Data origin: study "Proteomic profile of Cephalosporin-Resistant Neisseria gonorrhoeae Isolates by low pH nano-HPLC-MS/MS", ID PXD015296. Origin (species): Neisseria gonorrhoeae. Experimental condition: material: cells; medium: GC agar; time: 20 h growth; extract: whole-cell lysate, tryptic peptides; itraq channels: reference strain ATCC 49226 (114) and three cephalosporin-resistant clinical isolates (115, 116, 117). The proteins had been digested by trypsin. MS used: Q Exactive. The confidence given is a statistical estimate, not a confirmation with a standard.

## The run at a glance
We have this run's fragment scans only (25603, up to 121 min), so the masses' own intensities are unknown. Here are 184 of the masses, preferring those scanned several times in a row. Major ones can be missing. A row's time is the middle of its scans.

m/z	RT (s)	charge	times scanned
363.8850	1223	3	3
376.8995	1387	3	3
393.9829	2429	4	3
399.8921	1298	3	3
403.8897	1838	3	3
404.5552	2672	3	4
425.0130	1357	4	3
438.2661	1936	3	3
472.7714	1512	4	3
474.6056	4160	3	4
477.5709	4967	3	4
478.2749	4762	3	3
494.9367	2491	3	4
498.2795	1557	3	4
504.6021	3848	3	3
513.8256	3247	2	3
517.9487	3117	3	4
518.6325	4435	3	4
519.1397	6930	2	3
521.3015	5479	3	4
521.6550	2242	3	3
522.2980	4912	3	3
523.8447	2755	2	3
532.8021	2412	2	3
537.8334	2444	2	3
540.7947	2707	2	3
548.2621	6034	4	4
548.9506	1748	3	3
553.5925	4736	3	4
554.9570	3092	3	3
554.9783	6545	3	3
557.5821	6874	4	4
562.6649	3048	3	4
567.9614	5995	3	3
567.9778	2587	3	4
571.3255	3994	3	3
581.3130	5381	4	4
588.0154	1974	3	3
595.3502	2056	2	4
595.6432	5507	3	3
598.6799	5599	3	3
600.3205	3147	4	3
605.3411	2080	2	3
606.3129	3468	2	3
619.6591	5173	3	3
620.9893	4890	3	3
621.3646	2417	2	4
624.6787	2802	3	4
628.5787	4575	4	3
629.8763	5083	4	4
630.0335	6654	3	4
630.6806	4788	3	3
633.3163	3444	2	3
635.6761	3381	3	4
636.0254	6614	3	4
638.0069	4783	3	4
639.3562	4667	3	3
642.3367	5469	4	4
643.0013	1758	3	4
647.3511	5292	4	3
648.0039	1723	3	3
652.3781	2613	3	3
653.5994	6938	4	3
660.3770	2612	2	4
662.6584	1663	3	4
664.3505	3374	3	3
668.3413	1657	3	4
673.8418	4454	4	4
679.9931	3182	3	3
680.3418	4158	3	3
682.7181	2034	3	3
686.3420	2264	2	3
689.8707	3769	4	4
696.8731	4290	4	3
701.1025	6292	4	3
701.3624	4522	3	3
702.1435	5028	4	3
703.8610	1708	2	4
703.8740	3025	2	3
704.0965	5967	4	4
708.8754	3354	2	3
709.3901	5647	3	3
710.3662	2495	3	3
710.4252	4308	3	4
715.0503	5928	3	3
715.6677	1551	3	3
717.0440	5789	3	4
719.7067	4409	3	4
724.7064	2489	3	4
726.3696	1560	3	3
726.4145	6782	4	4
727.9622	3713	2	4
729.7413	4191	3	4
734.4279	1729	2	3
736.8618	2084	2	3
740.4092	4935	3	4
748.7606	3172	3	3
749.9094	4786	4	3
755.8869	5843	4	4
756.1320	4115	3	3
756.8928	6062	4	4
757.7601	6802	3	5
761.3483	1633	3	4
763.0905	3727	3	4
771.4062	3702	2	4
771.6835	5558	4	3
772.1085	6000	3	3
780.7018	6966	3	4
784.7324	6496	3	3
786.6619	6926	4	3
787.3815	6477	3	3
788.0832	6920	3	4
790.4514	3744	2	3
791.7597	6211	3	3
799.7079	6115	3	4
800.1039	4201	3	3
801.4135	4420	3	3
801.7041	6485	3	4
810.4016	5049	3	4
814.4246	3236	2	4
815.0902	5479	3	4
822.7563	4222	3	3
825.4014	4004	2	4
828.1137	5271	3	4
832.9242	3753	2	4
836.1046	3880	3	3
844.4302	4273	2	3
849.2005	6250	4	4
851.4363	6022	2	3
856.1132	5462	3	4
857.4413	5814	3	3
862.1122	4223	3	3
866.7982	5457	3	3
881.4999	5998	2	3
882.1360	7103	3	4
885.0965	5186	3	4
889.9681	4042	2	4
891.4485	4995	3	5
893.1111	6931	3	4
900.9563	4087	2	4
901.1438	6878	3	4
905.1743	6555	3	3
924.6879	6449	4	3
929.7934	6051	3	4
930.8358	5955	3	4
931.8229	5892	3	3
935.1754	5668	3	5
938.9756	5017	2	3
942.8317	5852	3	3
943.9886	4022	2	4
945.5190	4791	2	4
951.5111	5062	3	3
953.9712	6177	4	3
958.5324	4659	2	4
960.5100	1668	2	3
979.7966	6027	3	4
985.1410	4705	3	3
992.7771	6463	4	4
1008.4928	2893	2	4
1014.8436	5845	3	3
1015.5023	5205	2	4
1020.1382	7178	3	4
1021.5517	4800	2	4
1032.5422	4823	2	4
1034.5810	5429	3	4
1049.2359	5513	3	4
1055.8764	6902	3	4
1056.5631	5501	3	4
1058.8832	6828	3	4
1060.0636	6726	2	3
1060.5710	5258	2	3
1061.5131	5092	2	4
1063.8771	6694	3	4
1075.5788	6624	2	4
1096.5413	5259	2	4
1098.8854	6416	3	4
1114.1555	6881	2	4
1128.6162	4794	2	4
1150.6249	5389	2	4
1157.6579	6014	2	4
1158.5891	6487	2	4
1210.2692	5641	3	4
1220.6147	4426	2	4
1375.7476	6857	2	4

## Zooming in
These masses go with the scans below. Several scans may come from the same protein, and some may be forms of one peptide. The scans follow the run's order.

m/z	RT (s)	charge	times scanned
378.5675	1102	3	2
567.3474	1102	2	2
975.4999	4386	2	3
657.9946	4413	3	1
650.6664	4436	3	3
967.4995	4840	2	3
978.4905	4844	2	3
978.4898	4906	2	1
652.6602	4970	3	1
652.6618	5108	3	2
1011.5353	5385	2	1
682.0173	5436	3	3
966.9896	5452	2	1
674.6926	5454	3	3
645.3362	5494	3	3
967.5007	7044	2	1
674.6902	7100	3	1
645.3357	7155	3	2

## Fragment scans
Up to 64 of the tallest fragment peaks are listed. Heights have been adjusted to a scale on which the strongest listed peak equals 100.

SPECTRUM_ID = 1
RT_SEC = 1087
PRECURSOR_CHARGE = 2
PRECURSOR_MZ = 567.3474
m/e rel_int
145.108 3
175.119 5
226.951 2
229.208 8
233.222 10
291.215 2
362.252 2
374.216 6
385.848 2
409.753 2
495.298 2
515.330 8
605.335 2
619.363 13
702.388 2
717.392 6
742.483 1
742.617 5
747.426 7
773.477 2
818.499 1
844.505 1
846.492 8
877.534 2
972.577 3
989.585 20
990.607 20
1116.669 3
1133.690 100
Rank 1: (itraq4)-K(itraq4)SDQVIR [confident]
Fragment assignments: 145.108 cleaved tag; 175.119 y1; 374.216 b4++; 515.330 y4; 619.363 b3; 717.392 y6; 747.426 b4; 818.499 a5; 846.492 b5; 1133.690 prec

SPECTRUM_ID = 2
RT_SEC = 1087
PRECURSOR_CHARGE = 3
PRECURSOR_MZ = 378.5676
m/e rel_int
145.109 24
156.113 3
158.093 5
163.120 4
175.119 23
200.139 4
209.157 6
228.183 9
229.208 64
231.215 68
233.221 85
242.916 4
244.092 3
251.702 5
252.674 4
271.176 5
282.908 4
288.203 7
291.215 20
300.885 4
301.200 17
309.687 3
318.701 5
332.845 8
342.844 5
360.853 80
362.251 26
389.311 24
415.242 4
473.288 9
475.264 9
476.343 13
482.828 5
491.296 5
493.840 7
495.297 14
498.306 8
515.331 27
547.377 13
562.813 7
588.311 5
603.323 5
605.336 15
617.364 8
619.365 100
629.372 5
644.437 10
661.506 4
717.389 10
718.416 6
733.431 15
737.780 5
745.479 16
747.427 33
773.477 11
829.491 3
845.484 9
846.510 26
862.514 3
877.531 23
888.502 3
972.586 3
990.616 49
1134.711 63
Same neutral mass as scan 1, in a different charge state and at about the same time. The peaks in common include scan 1's b3, b4, y1, y4 and y6.
Rank 1: (itraq4)-K(itraq4)SDQVIR [confident]
Fragment assignments: 145.109 cleaved tag; 158.093 y1-NH3; 175.119 y1; 209.157 b1++; 252.674 b2++; 271.176 y2-NH3; 288.203 y2; 389.311 a1; 415.242 b5-NH3++; 476.343 a2; 498.306 y4-NH3; 515.331 y4; 619.365 b3; 717.389 y6; 747.427 b4

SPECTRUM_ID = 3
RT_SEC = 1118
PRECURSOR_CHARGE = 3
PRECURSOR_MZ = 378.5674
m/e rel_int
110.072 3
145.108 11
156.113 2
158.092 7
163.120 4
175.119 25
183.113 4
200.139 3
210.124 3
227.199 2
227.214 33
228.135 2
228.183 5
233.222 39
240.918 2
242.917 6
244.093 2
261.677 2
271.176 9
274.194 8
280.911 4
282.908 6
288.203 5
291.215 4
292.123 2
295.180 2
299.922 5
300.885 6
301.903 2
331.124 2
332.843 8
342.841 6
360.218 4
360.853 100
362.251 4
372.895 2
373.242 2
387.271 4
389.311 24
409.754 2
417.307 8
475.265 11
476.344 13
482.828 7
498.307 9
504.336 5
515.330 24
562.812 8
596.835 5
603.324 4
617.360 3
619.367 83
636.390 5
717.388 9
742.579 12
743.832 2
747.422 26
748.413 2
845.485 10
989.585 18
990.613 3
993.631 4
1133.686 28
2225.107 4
The same neutral mass as scan 1, at another charge. Shared peaks include scan 1's b3, b4, y1, y4 and y6.
Rank 1: (itraq4)-K(itraq4)SDQVIR [confident]
Fragment assignments: 145.108 cleaved tag; 158.092 y1-NH3; 175.119 y1; 271.176 y2-NH3; 288.203 y2; 331.124 int SDQ; 372.895 prec-NH3+++; 387.271 y3; 389.311 a1; 417.307 b1; 476.344 a2; 498.307 y4-NH3; 504.336 b2; 515.330 y4; 619.367 b3; 717.388 y6; 747.422 b4; 1133.686 prec

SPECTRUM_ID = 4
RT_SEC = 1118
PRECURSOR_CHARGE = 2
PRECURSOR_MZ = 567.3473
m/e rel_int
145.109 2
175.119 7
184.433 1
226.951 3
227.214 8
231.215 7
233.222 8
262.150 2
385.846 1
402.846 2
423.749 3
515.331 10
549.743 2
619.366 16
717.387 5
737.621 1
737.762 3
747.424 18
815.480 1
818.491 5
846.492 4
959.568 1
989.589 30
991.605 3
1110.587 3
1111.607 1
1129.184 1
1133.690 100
Same precursor as scan 1. Shared peaks include scan 1's b3, b4, b5, y1, y4 and y6.
Rank 1: (itraq4)-K(itraq4)SDQVIR [confident]
Fragment assignments: 145.109 cleaved tag; 175.119 y1; 423.749 b5++; 515.331 y4; 619.366 b3; 717.387 y6; 747.424 b4; 846.492 b5; 959.568 b6; 1133.690 prec

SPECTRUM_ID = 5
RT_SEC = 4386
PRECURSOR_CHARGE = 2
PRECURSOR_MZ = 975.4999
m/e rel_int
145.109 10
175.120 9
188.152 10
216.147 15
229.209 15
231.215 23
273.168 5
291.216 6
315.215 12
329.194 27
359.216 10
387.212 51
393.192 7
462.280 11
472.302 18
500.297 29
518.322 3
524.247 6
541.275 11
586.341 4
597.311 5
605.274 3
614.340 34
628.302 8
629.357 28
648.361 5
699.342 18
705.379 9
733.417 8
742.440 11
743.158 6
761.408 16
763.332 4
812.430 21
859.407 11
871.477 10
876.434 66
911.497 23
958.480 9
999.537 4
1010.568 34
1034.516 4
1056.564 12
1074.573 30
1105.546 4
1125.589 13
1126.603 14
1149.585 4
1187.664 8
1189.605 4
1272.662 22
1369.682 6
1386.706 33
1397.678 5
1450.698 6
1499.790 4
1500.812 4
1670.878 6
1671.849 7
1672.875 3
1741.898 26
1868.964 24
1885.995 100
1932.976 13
Rank 1: (itraq4)-AGNLNFDVVIASPDAM(ox)R [confident]
Fragment assignments: 145.109 cleaved tag; 175.120 y1; 188.152 a1; 216.147 b1; 273.168 b2; 329.194 y3-CH4SO; 359.216 a3; 387.212 b3; 393.192 y3; 472.302 a4; 500.297 b4; 541.275 y5-CH4SO; 586.341 a5; 597.311 b5-NH3; 605.274 y5; 614.340 b5; 628.302 y6-CH4SO; 699.342 y7-CH4SO; 733.417 a6; 761.408 b6; 812.430 y8-CH4SO; 859.407 b7-NH3; 876.434 b7; 911.497 y9-CH4SO; 958.480 b8-NH3; 1010.568 y10-CH4SO; 1056.564 b9-H2O; 1074.573 b9; 1125.589 y11-CH4SO; 1187.664 b10; 1189.605 y11; 1272.662 y12-CH4SO; 1386.706 y13-CH4SO; 1450.698 y13; 1499.790 y14-CH4SO

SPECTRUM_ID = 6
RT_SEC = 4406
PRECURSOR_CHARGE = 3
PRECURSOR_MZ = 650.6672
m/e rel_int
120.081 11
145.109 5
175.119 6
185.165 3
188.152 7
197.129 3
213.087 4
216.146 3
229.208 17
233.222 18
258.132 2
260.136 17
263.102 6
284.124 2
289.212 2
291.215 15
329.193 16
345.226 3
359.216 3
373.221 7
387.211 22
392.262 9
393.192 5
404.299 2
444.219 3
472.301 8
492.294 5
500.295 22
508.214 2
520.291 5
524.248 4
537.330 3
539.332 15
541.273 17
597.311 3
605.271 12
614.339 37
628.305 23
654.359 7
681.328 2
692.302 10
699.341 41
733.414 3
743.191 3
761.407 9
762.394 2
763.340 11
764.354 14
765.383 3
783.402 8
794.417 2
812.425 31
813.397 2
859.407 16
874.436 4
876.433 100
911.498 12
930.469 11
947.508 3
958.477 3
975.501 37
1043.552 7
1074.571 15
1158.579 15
The same neutral mass as scan 5, in a different charge state and at about the same time. Shared peaks include that scan's b4, b5, b6, b7, b9, y1, y3 and y5.
Rank 1: (itraq4)-AGNLNFDVVIASPDAM(ox)R [confident]
Fragment assignments: 120.081 imm(F); 145.109 cleaved tag; 175.119 y1; 188.152 a1; 213.087 int PD; 216.146 b1; 263.102 int FD; 284.124 int PDA; 329.193 y3-CH4SO; 359.216 a3; 387.211 b3; 393.192 y3; 444.219 y4-CH4SO; 472.301 a4; 500.295 b4; 508.214 y4; 541.273 y5-CH4SO; 597.311 b5-NH3; 605.271 y5; 614.339 b5; 628.305 y6-CH4SO; 692.302 y6; 699.341 y7-CH4SO; 733.414 a6; 761.407 b6; 763.340 y7; 812.425 y8-CH4SO; 859.407 b7-NH3; 876.433 b7; 911.498 y9-CH4SO; 947.508 a8; 958.477 b8-NH3; 975.501 b8; 1074.571 b9

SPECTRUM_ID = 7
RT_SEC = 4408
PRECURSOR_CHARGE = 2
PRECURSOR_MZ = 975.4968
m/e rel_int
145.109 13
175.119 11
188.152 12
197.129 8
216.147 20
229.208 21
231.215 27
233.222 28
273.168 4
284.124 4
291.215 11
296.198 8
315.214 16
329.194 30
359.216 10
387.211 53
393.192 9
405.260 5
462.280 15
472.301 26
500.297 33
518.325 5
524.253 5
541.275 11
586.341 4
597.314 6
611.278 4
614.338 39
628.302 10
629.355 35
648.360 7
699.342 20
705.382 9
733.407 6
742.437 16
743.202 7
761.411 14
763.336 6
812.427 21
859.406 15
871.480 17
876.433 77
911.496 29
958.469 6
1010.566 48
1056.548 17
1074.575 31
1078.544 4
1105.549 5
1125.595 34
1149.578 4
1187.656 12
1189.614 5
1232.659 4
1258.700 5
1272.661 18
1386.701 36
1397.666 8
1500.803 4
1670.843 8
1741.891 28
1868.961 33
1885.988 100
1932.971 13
Same neutral mass as scan 6, in a different charge state and at about the same time. The peaks in common include that scan's b4, b5, b6, b7, b9, y1, y3 and y7.
Rank 1: (itraq4)-AGNLNFDVVIASPDAM(ox)R [confident]
Fragment assignments: 145.109 cleaved tag; 175.119 y1; 188.152 a1; 216.147 b1; 273.168 b2; 284.124 int PDA; 329.194 y3-CH4SO; 359.216 a3; 387.211 b3; 393.192 y3; 472.301 a4; 500.297 b4; 541.275 y5-CH4SO; 586.341 a5; 597.314 b5-NH3; 614.338 b5; 628.302 y6-CH4SO; 699.342 y7-CH4SO; 761.411 b6; 763.336 y7; 812.427 y8-CH4SO; 859.406 b7-NH3; 876.433 b7; 911.496 y9-CH4SO; 958.469 b8-NH3; 1010.566 y10-CH4SO; 1074.575 b9; 1125.595 y11-CH4SO; 1187.656 b10; 1258.700 b11; 1272.661 y12-CH4SO; 1386.701 y13-CH4SO; 1670.843 y16-CH4SO

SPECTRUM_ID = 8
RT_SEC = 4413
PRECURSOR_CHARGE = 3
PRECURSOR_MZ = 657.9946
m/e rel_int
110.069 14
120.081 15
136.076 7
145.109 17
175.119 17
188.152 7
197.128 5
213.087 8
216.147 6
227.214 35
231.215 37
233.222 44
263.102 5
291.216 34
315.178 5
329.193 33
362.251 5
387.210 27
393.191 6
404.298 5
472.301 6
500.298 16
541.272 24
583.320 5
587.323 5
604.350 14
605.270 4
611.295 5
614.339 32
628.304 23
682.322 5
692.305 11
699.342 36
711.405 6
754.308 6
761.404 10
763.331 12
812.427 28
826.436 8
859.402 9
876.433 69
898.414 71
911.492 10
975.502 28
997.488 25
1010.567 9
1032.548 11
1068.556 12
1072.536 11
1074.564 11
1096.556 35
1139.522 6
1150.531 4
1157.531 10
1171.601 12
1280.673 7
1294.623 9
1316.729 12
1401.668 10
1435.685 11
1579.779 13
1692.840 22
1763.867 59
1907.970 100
Relative to scan 5, this peptide measures about 21.98 Da heavier. The peaks in common include scan 5's b1, b3, b4, b5, b6, y1, y3 and y5. Moved by the same mass: that scan's b7 to 898.414, b9 to 1096.556.
Rank 1: (itraq4)-AGNLNFDVVIASPDAM(ox)R with a sodium ion in place of a proton (+21.982 Da) (unlocalised) [fairly confident]
Fragment assignments: 120.081 imm(F); 145.109 cleaved tag; 175.119 y1; 188.152 a1; 216.147 b1; 329.193 y3-CH4SO; 387.210 b3; 393.191 y3; 472.301 a4; 500.298 b4; 541.272 y5-CH4SO; 605.270 y5; 614.339 b5; 628.304 y6-CH4SO; 692.305 y6; 699.342 y7-CH4SO; 761.404 b6; 763.331 y7; 812.427 y8-CH4SO; 859.402 y8-NH3; 876.433 y8; 898.414 b7; 911.492 y9-CH4SO; 975.502 y9; 997.488 b8; 1010.567 y10-CH4SO; 1068.556 a9; 1074.564 y10; 1096.556 b9; 1280.673 b11; 1579.779 b14; 1692.840 y16-CH4SO

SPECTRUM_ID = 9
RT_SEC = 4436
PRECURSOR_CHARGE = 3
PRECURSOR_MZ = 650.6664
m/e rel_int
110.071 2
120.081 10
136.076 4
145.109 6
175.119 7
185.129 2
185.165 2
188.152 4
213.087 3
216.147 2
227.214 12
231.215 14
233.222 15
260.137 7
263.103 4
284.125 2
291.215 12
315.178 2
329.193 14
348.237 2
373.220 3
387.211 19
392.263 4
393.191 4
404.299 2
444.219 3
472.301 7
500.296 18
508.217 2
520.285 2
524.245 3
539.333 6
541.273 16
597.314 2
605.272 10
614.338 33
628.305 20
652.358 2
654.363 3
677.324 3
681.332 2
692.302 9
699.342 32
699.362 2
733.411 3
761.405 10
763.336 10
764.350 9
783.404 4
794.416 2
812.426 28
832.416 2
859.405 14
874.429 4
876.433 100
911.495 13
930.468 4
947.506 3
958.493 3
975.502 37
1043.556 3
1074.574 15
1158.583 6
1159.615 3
The same neutral mass as scan 7, in a different charge state and at about the same time. Shared peaks include scan 7's b4, b5, b6, b7, b9, y1, y3 and y7.
Rank 1: (itraq4)-AGNLNFDVVIASPDAM(ox)R [confident]
Fragment assignments: 120.081 imm(F); 145.109 cleaved tag; 175.119 y1; 185.129 int IA; 188.152 a1; 213.087 int PD; 216.147 b1; 263.103 int FD; 284.125 int PDA; 329.193 y3-CH4SO; 387.211 b3; 393.191 y3; 444.219 y4-CH4SO; 472.301 a4; 500.296 b4; 508.217 y4; 541.273 y5-CH4SO; 597.314 b5-NH3; 605.272 y5; 614.338 b5; 628.305 y6-CH4SO; 692.302 y6; 699.342 y7-CH4SO; 733.411 a6; 761.405 b6; 763.336 y7; 812.426 y8-CH4SO; 859.405 b7-NH3; 876.433 b7; 911.495 y9-CH4SO; 947.506 a8; 975.502 b8; 1074.574 b9

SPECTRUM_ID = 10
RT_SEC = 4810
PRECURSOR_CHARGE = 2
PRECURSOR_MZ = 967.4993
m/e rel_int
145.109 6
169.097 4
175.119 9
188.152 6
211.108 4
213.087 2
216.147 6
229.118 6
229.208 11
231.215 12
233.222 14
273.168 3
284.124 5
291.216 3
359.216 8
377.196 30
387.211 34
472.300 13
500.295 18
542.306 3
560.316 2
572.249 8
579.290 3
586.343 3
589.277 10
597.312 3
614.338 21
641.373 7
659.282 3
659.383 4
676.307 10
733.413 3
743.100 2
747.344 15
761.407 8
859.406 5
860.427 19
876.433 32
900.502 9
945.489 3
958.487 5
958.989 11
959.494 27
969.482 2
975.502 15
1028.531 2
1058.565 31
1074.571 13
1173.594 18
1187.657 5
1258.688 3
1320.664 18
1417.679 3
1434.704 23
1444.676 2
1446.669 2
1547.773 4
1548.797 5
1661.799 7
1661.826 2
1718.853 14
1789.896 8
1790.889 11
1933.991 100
Against scan 9, the neutral mass is about 15.99 Da lighter. Shared peaks include scan 9's b3, b4, b5, b6, b7, b8, b9 and y1. Moved by the same mass: that scan's y3 to 377.196, y5 to 589.277, y6 to 676.307, y7 to 747.344.
Rank 1: (itraq4)-AGNLNFDVVIASPDAMR [confident]
Fragment assignments: 145.109 cleaved tag; 175.119 y1; 188.152 a1; 213.087 int PD; 216.147 b1; 273.168 b2; 284.124 int PDA; 359.216 a3; 377.196 y3; 387.211 b3; 472.300 a4; 500.295 b4; 572.249 y5-NH3; 586.343 a5; 589.277 y5; 597.312 b5-NH3; 614.338 b5; 659.282 y6-NH3; 676.307 y6; 733.413 a6; 747.344 y7; 761.407 b6; 859.406 b7-NH3; 860.427 y8; 876.433 b7; 958.487 prec-H2O++; 958.989 prec-NH3++; 959.494 y9; 975.502 b8; 1058.565 y10; 1074.571 b9; 1173.594 y11; 1187.657 b10; 1258.688 b11; 1320.664 y12; 1417.679 y13-NH3; 1434.704 y13; 1661.826 y15; 1718.853 y16; 1933.991 prec

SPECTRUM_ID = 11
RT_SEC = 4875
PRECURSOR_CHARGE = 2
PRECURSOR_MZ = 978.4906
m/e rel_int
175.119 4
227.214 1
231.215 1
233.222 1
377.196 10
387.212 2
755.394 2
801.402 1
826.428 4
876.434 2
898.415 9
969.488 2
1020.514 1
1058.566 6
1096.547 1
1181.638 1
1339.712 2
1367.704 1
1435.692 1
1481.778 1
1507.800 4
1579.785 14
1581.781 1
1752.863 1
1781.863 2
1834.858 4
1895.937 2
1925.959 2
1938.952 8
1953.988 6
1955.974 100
Rank 1: (itraq4)-AGNLNFDVVIASPDAMR with a sodium ion in place of a proton (+21.982 Da); the site is not settled [tentative]
Fragment assignments: 175.119 y1; 377.196 y3; 387.212 b3; 898.415 b7; 969.488 prec-H2O++; 1058.566 y10; 1096.547 b9; 1339.712 a12; 1367.704 b12; 1579.785 b14; 1781.863 b16; 1955.974 prec

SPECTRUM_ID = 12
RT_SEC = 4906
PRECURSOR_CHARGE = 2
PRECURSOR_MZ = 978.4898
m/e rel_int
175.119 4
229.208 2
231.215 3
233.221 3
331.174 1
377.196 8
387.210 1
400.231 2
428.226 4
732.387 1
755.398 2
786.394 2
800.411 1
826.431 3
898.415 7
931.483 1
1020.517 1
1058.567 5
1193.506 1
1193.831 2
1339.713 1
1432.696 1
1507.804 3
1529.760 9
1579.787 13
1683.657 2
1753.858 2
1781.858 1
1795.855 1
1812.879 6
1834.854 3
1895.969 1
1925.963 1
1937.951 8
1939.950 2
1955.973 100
Rank 1: (itraq4)-AGNLNFDVVIASPDAMR + a sodium ion in place of a proton (+21.982 Da) (site open) [tentative]
Fragment assignments: 175.119 y1; 377.196 y3; 387.210 b3; 898.415 b7; 1058.567 y10; 1579.787 b14; 1753.858 a16; 1781.858 b16; 1955.973 prec

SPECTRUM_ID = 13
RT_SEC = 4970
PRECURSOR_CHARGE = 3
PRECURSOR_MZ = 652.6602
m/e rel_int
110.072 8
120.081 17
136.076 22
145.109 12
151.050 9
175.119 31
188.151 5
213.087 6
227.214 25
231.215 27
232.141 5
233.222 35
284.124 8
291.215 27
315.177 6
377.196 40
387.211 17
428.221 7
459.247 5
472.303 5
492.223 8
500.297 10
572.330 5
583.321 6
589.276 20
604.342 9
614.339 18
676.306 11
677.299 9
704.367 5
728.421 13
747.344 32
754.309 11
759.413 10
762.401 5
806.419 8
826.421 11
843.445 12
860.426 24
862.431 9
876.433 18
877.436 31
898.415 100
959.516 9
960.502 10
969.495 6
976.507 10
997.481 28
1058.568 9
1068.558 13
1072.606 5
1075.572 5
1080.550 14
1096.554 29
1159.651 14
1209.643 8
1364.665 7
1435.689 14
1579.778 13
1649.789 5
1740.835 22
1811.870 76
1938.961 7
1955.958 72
Compared with scan 8, the neutral mass is about 16.00 Da lighter. The peaks in common include scan 8's b3, b4, b5, b7, b8, b9, b14 and y1. Shifted by that mass: that scan's y3 to 377.196, y5 to 589.276, y6 to 676.306, y7 to 747.344, y8 to 860.426.
Rank 1: (itraq4)-AGNLNFDVVIASPDAMR plus a sodium ion in place of a proton (+21.982 Da), site not determined [fairly confident]
Fragment assignments: 120.081 imm(F); 145.109 cleaved tag; 175.119 y1; 188.151 a1; 213.087 int PD; 284.124 int PDA; 377.196 y3; 387.211 b3; 472.303 a4; 492.223 y4; 500.297 b4; 589.276 y5; 614.339 b5; 676.306 y6; 747.344 y7; 860.426 y8; 898.415 b7; 969.495 a8; 997.481 b8; 1058.568 y10; 1068.558 a9; 1096.554 b9; 1209.643 b10; 1579.778 b14; 1740.835 y16

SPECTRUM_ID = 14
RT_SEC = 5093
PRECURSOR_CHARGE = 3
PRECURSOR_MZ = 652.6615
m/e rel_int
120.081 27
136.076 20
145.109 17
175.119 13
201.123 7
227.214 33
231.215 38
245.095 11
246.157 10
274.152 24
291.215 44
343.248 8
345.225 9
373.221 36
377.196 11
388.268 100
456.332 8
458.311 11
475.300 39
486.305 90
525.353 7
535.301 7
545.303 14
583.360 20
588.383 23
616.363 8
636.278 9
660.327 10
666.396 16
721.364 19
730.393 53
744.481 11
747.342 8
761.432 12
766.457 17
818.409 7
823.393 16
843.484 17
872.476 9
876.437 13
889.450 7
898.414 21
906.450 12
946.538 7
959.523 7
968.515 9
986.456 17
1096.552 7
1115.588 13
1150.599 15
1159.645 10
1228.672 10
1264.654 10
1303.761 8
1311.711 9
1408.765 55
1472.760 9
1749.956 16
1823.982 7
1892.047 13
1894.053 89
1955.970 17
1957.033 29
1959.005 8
Rank 1: (itraq4)-AGNLNFDVVIASPDAMR with a sodium ion in place of a proton (+21.982 Da) (unlocalised) [doubtful]
Fragment assignments: 120.081 imm(F); 145.109 cleaved tag; 175.119 y1; 377.196 y3; 747.342 y7; 898.414 b7; 1096.552 b9; 1955.970 prec

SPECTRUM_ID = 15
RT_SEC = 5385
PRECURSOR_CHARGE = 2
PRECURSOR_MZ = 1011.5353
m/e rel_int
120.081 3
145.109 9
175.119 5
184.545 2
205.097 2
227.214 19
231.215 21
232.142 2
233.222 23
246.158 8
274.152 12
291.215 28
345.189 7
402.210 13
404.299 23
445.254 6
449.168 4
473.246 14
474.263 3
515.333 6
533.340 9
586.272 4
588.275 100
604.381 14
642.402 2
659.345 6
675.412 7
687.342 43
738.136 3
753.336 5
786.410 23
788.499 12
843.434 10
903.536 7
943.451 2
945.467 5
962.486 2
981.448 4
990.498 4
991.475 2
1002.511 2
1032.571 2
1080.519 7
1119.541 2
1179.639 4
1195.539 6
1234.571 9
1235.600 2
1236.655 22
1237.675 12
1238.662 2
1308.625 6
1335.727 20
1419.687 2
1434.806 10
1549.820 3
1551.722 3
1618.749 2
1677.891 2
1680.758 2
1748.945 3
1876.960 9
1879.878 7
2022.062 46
Rank 1: (itraq4)-EAGADVVGFEDLAAEIK(itraq4) [confident]
Fragment assignments: 120.081 imm(F); 145.109 cleaved tag; 205.097 int GF; 246.158 a1; 274.152 b1; 291.215 y1; 345.189 b2; 402.210 b3; 404.299 y2; 445.254 a4; 449.168 int GFED; 473.246 b4; 515.333 y3-H2O; 533.340 y3; 588.275 b5; 604.381 y4; 659.345 a6; 675.412 y5; 687.342 b6; 786.410 b7; 788.499 y6; 843.434 b8; 903.536 y7; 990.498 b9; 1032.571 y8; 1119.541 b10; 1179.639 y9; 1234.571 b11; 1236.655 y10; 1335.727 y11; 1434.806 y12; 1549.820 y13; 1677.891 y15; 2022.062 prec

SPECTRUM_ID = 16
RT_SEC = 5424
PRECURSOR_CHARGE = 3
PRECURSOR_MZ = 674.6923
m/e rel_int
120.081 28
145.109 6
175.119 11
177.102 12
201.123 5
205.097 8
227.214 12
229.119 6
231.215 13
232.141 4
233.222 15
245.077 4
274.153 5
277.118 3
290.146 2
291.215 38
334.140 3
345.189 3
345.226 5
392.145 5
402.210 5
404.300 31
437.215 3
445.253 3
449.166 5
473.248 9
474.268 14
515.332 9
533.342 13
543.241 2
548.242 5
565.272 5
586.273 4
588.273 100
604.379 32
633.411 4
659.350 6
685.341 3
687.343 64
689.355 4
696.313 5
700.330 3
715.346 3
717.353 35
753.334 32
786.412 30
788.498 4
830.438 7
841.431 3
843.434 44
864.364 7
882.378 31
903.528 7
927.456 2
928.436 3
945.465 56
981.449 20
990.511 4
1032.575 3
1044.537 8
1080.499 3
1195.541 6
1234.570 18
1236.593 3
The same neutral mass as scan 15, at another charge. The peaks in common include that scan's b11, y1, y2, y3, y4, y6, y7 and y8.
Rank 1: (itraq4)-EAGADVVGFEDLAAEIK(itraq4) [confident]
Fragment assignments: 120.081 imm(F); 145.109 cleaved tag; 177.102 int GF-CO; 201.123 int DL-CO; 205.097 int GF; 229.119 int DL; 245.077 int ED; 274.153 b1; 277.118 int FE; 291.215 y1; 334.140 int GFE; 345.189 b2; 392.145 int FED; 402.210 b3; 404.300 y2; 445.253 a4; 449.166 int GFED; 473.248 b4; 515.332 y3-H2O; 533.342 y3; 588.273 b5; 604.379 y4; 659.350 a6; 687.343 b6; 786.412 b7; 788.498 y6; 830.438 y15-H2O++; 843.434 b8; 903.528 y7; 990.511 b9; 1032.575 y8; 1234.570 b11
Likely co-fragmented peptide: (itraq4)-SLENELDVVEGMQFDR, charge 3, m/z 675.66; its peaks: 175.119 y1; 290.146 y2; 345.226 b2; 437.215 y3; 474.268 b3; 565.272 y4; 696.313 y5; 717.353 b5; 753.334 y6; 882.378 y7; 945.465 b7; 981.449 y8; 1044.537 b8; 1195.541 y10

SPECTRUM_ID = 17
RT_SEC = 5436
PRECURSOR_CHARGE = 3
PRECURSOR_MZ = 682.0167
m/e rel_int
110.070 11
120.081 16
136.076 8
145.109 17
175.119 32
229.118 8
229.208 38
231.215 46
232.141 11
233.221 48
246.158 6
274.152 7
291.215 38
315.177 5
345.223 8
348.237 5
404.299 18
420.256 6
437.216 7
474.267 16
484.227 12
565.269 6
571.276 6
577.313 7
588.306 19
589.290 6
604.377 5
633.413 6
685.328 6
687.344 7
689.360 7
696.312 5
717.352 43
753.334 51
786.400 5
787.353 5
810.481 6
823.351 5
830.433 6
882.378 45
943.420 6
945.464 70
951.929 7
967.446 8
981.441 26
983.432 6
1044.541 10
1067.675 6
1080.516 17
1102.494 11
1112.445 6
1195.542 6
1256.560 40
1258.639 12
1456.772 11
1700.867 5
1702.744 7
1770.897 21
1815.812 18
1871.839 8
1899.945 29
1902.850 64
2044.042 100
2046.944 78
Compared with scan 15, the neutral mass is about 21.97 Da heavier. Recurring here: that scan's b1, b6, b7, y1, y2 and y4. Shifted by that mass: that scan's b11 to 1256.560, y10 to 1258.639, y12 to 1456.772.
Rank 1: (itraq4)-EAGADVVGFEDLAAEIK(itraq4) with a sodium ion in place of a proton (+21.982 Da); the site is not settled [fairly confident]
Fragment assignments: 120.081 imm(F); 145.109 cleaved tag; 246.158 a1; 274.152 b1; 291.215 y1; 404.299 y2; 604.377 y4; 687.344 b6; 786.400 b7; 1256.560 b11; 1258.639 y10; 1456.772 y12; 1770.897 y16; 2044.042 prec

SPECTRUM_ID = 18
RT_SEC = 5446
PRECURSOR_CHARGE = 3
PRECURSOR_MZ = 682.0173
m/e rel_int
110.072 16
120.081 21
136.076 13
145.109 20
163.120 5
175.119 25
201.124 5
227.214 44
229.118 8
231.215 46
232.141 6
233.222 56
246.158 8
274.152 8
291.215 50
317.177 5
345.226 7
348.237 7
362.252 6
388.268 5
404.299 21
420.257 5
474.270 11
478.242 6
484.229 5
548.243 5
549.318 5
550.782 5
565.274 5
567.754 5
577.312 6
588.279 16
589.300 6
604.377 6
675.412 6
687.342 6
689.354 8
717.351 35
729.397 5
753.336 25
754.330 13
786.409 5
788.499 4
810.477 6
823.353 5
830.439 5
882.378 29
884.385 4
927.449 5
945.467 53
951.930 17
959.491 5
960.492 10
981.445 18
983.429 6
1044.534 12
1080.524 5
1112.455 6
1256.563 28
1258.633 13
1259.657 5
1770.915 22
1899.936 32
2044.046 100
Same precursor as scan 17 and at about the same time. The peaks in common include scan 17's b6, b7, b11, y1, y2, y4, y10 and y16.
Rank 1: (itraq4)-EAGADVVGFEDLAAEIK(itraq4) plus a sodium ion in place of a proton (+21.982 Da), site not determined [fairly confident]
Fragment assignments: 120.081 imm(F); 145.109 cleaved tag; 246.158 a1; 274.152 b1; 291.215 y1; 404.299 y2; 588.279 b5; 604.377 y4; 675.412 y5; 687.342 b6; 786.409 b7; 788.499 y6; 1256.563 b11; 1258.633 y10; 1770.915 y16; 2044.046 prec

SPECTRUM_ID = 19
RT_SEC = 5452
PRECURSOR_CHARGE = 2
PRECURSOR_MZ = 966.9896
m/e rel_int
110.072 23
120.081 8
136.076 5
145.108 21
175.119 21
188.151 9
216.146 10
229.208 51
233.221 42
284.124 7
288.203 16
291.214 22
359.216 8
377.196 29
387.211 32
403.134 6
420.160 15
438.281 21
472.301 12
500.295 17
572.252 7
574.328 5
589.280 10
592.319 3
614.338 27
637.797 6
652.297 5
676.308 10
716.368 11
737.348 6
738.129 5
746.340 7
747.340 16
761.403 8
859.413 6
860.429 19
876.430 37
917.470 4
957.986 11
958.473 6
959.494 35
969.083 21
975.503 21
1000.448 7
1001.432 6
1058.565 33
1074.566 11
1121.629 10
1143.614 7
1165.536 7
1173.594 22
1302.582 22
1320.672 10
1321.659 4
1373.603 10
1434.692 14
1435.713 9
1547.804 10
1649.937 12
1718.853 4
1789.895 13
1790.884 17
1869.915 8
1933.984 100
Rank 1: unidentified

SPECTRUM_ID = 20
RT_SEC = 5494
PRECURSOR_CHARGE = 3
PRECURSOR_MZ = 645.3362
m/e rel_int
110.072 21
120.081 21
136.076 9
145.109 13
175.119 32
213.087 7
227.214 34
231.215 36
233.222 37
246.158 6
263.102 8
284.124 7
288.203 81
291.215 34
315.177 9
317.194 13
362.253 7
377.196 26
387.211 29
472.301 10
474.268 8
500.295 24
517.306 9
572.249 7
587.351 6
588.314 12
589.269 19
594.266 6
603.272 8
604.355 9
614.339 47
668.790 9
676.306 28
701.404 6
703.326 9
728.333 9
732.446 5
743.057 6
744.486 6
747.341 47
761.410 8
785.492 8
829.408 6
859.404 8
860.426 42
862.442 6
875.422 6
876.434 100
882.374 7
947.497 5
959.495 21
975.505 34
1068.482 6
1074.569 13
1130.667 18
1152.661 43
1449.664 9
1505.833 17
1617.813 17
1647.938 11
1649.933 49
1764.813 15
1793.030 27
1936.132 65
Same neutral mass as scan 10, in a different charge state, but 11 min later. Shared peaks include that scan's b9, y1, y3, y5, y6, y7, y8 and y9.
Rank 1: (itraq4)-AGNLNFDVVIASPDAMR [confident]
Fragment assignments: 120.081 imm(F); 145.109 cleaved tag; 175.119 y1; 284.124 int PDA; 377.196 y3; 387.211 b3; 472.301 a4; 500.295 b4; 572.249 y5-NH3; 589.269 y5; 614.339 b5; 676.306 y6; 747.341 y7; 761.410 b6; 859.404 b7-NH3; 860.426 y8; 876.434 b7; 959.495 y9; 975.505 b8; 1074.569 b9

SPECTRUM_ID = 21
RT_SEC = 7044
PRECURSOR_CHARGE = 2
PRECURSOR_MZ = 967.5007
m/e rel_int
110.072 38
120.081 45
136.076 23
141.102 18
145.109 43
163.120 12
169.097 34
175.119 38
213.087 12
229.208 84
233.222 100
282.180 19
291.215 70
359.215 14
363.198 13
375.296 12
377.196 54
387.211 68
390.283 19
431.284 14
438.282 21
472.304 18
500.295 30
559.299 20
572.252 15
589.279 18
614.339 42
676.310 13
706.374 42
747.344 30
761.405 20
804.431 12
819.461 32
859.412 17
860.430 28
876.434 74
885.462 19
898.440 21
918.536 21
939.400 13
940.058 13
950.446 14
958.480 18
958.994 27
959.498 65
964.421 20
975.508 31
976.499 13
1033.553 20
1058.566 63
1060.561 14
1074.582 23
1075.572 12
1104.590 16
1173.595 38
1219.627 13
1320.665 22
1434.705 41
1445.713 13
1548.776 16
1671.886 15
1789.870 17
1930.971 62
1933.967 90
Same neutral mass as scan 20, at another charge, but 26 min later. Shared peaks include scan 20's b8, y1, y3, y5, y6, y7, y8 and y9.
Rank 1: (itraq4)-AGNLNFDVVIASPDAMR [confident]
Fragment assignments: 120.081 imm(F); 145.109 cleaved tag; 175.119 y1; 213.087 int PD; 359.215 a3; 377.196 y3; 387.211 b3; 472.304 a4; 500.295 b4; 572.252 y5-NH3; 589.279 y5; 614.339 b5; 676.310 y6; 747.344 y7; 761.405 b6; 859.412 b7-NH3; 860.430 y8; 876.434 b7; 958.994 prec-NH3++; 959.498 y9; 975.508 b8; 1058.566 y10; 1173.595 y11; 1320.665 y12; 1434.705 y13

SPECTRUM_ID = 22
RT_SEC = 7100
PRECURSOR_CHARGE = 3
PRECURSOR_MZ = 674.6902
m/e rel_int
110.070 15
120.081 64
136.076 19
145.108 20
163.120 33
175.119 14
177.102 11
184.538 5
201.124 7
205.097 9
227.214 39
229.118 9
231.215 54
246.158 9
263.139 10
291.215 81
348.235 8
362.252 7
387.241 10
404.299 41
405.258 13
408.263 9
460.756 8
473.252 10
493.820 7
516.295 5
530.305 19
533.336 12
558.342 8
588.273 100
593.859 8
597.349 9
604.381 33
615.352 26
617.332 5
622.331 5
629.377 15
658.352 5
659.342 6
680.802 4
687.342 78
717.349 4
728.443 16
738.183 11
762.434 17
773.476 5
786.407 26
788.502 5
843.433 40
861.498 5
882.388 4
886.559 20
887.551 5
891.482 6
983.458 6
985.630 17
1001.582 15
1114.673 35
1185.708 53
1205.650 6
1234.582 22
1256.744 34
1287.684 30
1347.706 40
Same precursor as scan 16, but 28 min later. Shared peaks include scan 16's b7, b8, b11, y1, y2, y3, y4 and y6.
Rank 1: (itraq4)-EAGADVVGFEDLAAEIK(itraq4) [confident]
Fragment assignments: 120.081 imm(F); 145.108 cleaved tag; 177.102 int GF-CO; 201.124 int DL-CO; 205.097 int GF; 229.118 int DL; 246.158 a1; 291.215 y1; 404.299 y2; 473.252 b4; 533.336 y3; 588.273 b5; 604.381 y4; 687.342 b6; 786.407 b7; 788.502 y6; 843.433 b8; 1234.582 b11

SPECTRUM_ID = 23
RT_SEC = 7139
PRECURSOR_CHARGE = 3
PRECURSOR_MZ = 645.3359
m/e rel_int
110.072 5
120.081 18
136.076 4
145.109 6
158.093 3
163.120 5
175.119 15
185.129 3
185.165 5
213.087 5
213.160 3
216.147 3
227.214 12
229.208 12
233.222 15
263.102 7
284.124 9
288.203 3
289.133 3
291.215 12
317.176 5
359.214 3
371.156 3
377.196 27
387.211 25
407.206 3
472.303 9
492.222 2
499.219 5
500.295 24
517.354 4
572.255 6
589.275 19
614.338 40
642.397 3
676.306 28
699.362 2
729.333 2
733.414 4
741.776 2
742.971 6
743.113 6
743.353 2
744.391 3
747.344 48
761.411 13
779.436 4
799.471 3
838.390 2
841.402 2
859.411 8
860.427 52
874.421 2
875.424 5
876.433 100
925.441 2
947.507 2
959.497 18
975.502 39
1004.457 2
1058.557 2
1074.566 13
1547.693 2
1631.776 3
The same precursor as scan 20, but 27 min later. The peaks in common include scan 20's b9, y1, y3, y5, y6, y7, y8 and y9.
Rank 1: (itraq4)-AGNLNFDVVIASPDAMR [confident]
Fragment assignments: 120.081 imm(F); 145.109 cleaved tag; 158.093 y1-NH3; 175.119 y1; 185.129 int IA; 185.165 int VI-CO; 213.087 int PD; 213.160 int VI; 216.147 b1; 263.102 int FD; 284.124 int PDA; 289.133 y2-NH3; 359.214 a3; 371.156 int ASPD; 377.196 y3; 387.211 b3; 472.303 a4; 492.222 y4; 500.295 b4; 572.255 y5-NH3; 589.275 y5; 614.338 b5; 676.306 y6; 729.333 y7-H2O; 733.414 a6; 747.344 y7; 761.411 b6; 859.411 b7-NH3; 860.427 y8; 876.433 b7; 947.507 a8; 959.497 y9; 975.502 b8; 1058.557 y10; 1074.566 b9

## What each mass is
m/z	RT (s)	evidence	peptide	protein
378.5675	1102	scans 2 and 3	(itraq4)-K(itraq4)SDQVIR	rplA
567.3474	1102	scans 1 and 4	(itraq4)-K(itraq4)SDQVIR	rplA
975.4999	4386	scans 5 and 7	(itraq4)-AGNLNFDVVIASPDAM(ox)R	rplA
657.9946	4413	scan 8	(itraq4)-AGNLNFDVVIASPDAM(ox)R with a sodium ion in place of a proton (+21.982 Da) (unlocalised)	rplA
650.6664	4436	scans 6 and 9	(itraq4)-AGNLNFDVVIASPDAM(ox)R	rplA
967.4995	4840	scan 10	(itraq4)-AGNLNFDVVIASPDAMR	rplA
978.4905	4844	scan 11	(itraq4)-AGNLNFDVVIASPDAMR with a sodium ion in place of a proton (+21.982 Da); the site is not settled (only a guess)	rplA, if the peptide is right
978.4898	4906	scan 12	(itraq4)-AGNLNFDVVIASPDAMR with a sodium ion in place of a proton (+21.982 Da) (unlocalised) (only a guess)	rplA, if the peptide is right
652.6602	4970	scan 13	(itraq4)-AGNLNFDVVIASPDAMR + a sodium ion in place of a proton (+21.982 Da) (site open)	rplA
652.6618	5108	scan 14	(itraq4)-AGNLNFDVVIASPDAMR, carrying a sodium ion in place of a proton (+21.982 Da) at an undetermined site (only a guess)	rplA, if the peptide is right
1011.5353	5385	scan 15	(itraq4)-EAGADVVGFEDLAAEIK(itraq4)	rplA
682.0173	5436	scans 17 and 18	(itraq4)-EAGADVVGFEDLAAEIK(itraq4) with a sodium ion in place of a proton (+21.982 Da) (unlocalised)	rplA
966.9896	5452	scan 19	unassigned	-
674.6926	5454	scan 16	(itraq4)-EAGADVVGFEDLAAEIK(itraq4)	rplA
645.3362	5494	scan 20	(itraq4)-AGNLNFDVVIASPDAMR	rplA
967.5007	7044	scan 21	(itraq4)-AGNLNFDVVIASPDAMR	rplA
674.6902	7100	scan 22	(itraq4)-EAGADVVGFEDLAAEIK(itraq4)	rplA
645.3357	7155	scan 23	(itraq4)-AGNLNFDVVIASPDAMR	rplA

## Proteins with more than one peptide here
- Scans 1, 2, 3, 4, 5, 6, 7, 8, 9, 10, 13, 15, 16, 17, 18, 20, 21, 22 and 23: 3 peptides of Large ribosomal subunit protein uL1 (rplA, Q5F5R2). These scans cover residues 54-60 and 89-122 of its 231 residues. Scans 11, 12 and 14 may belong here too.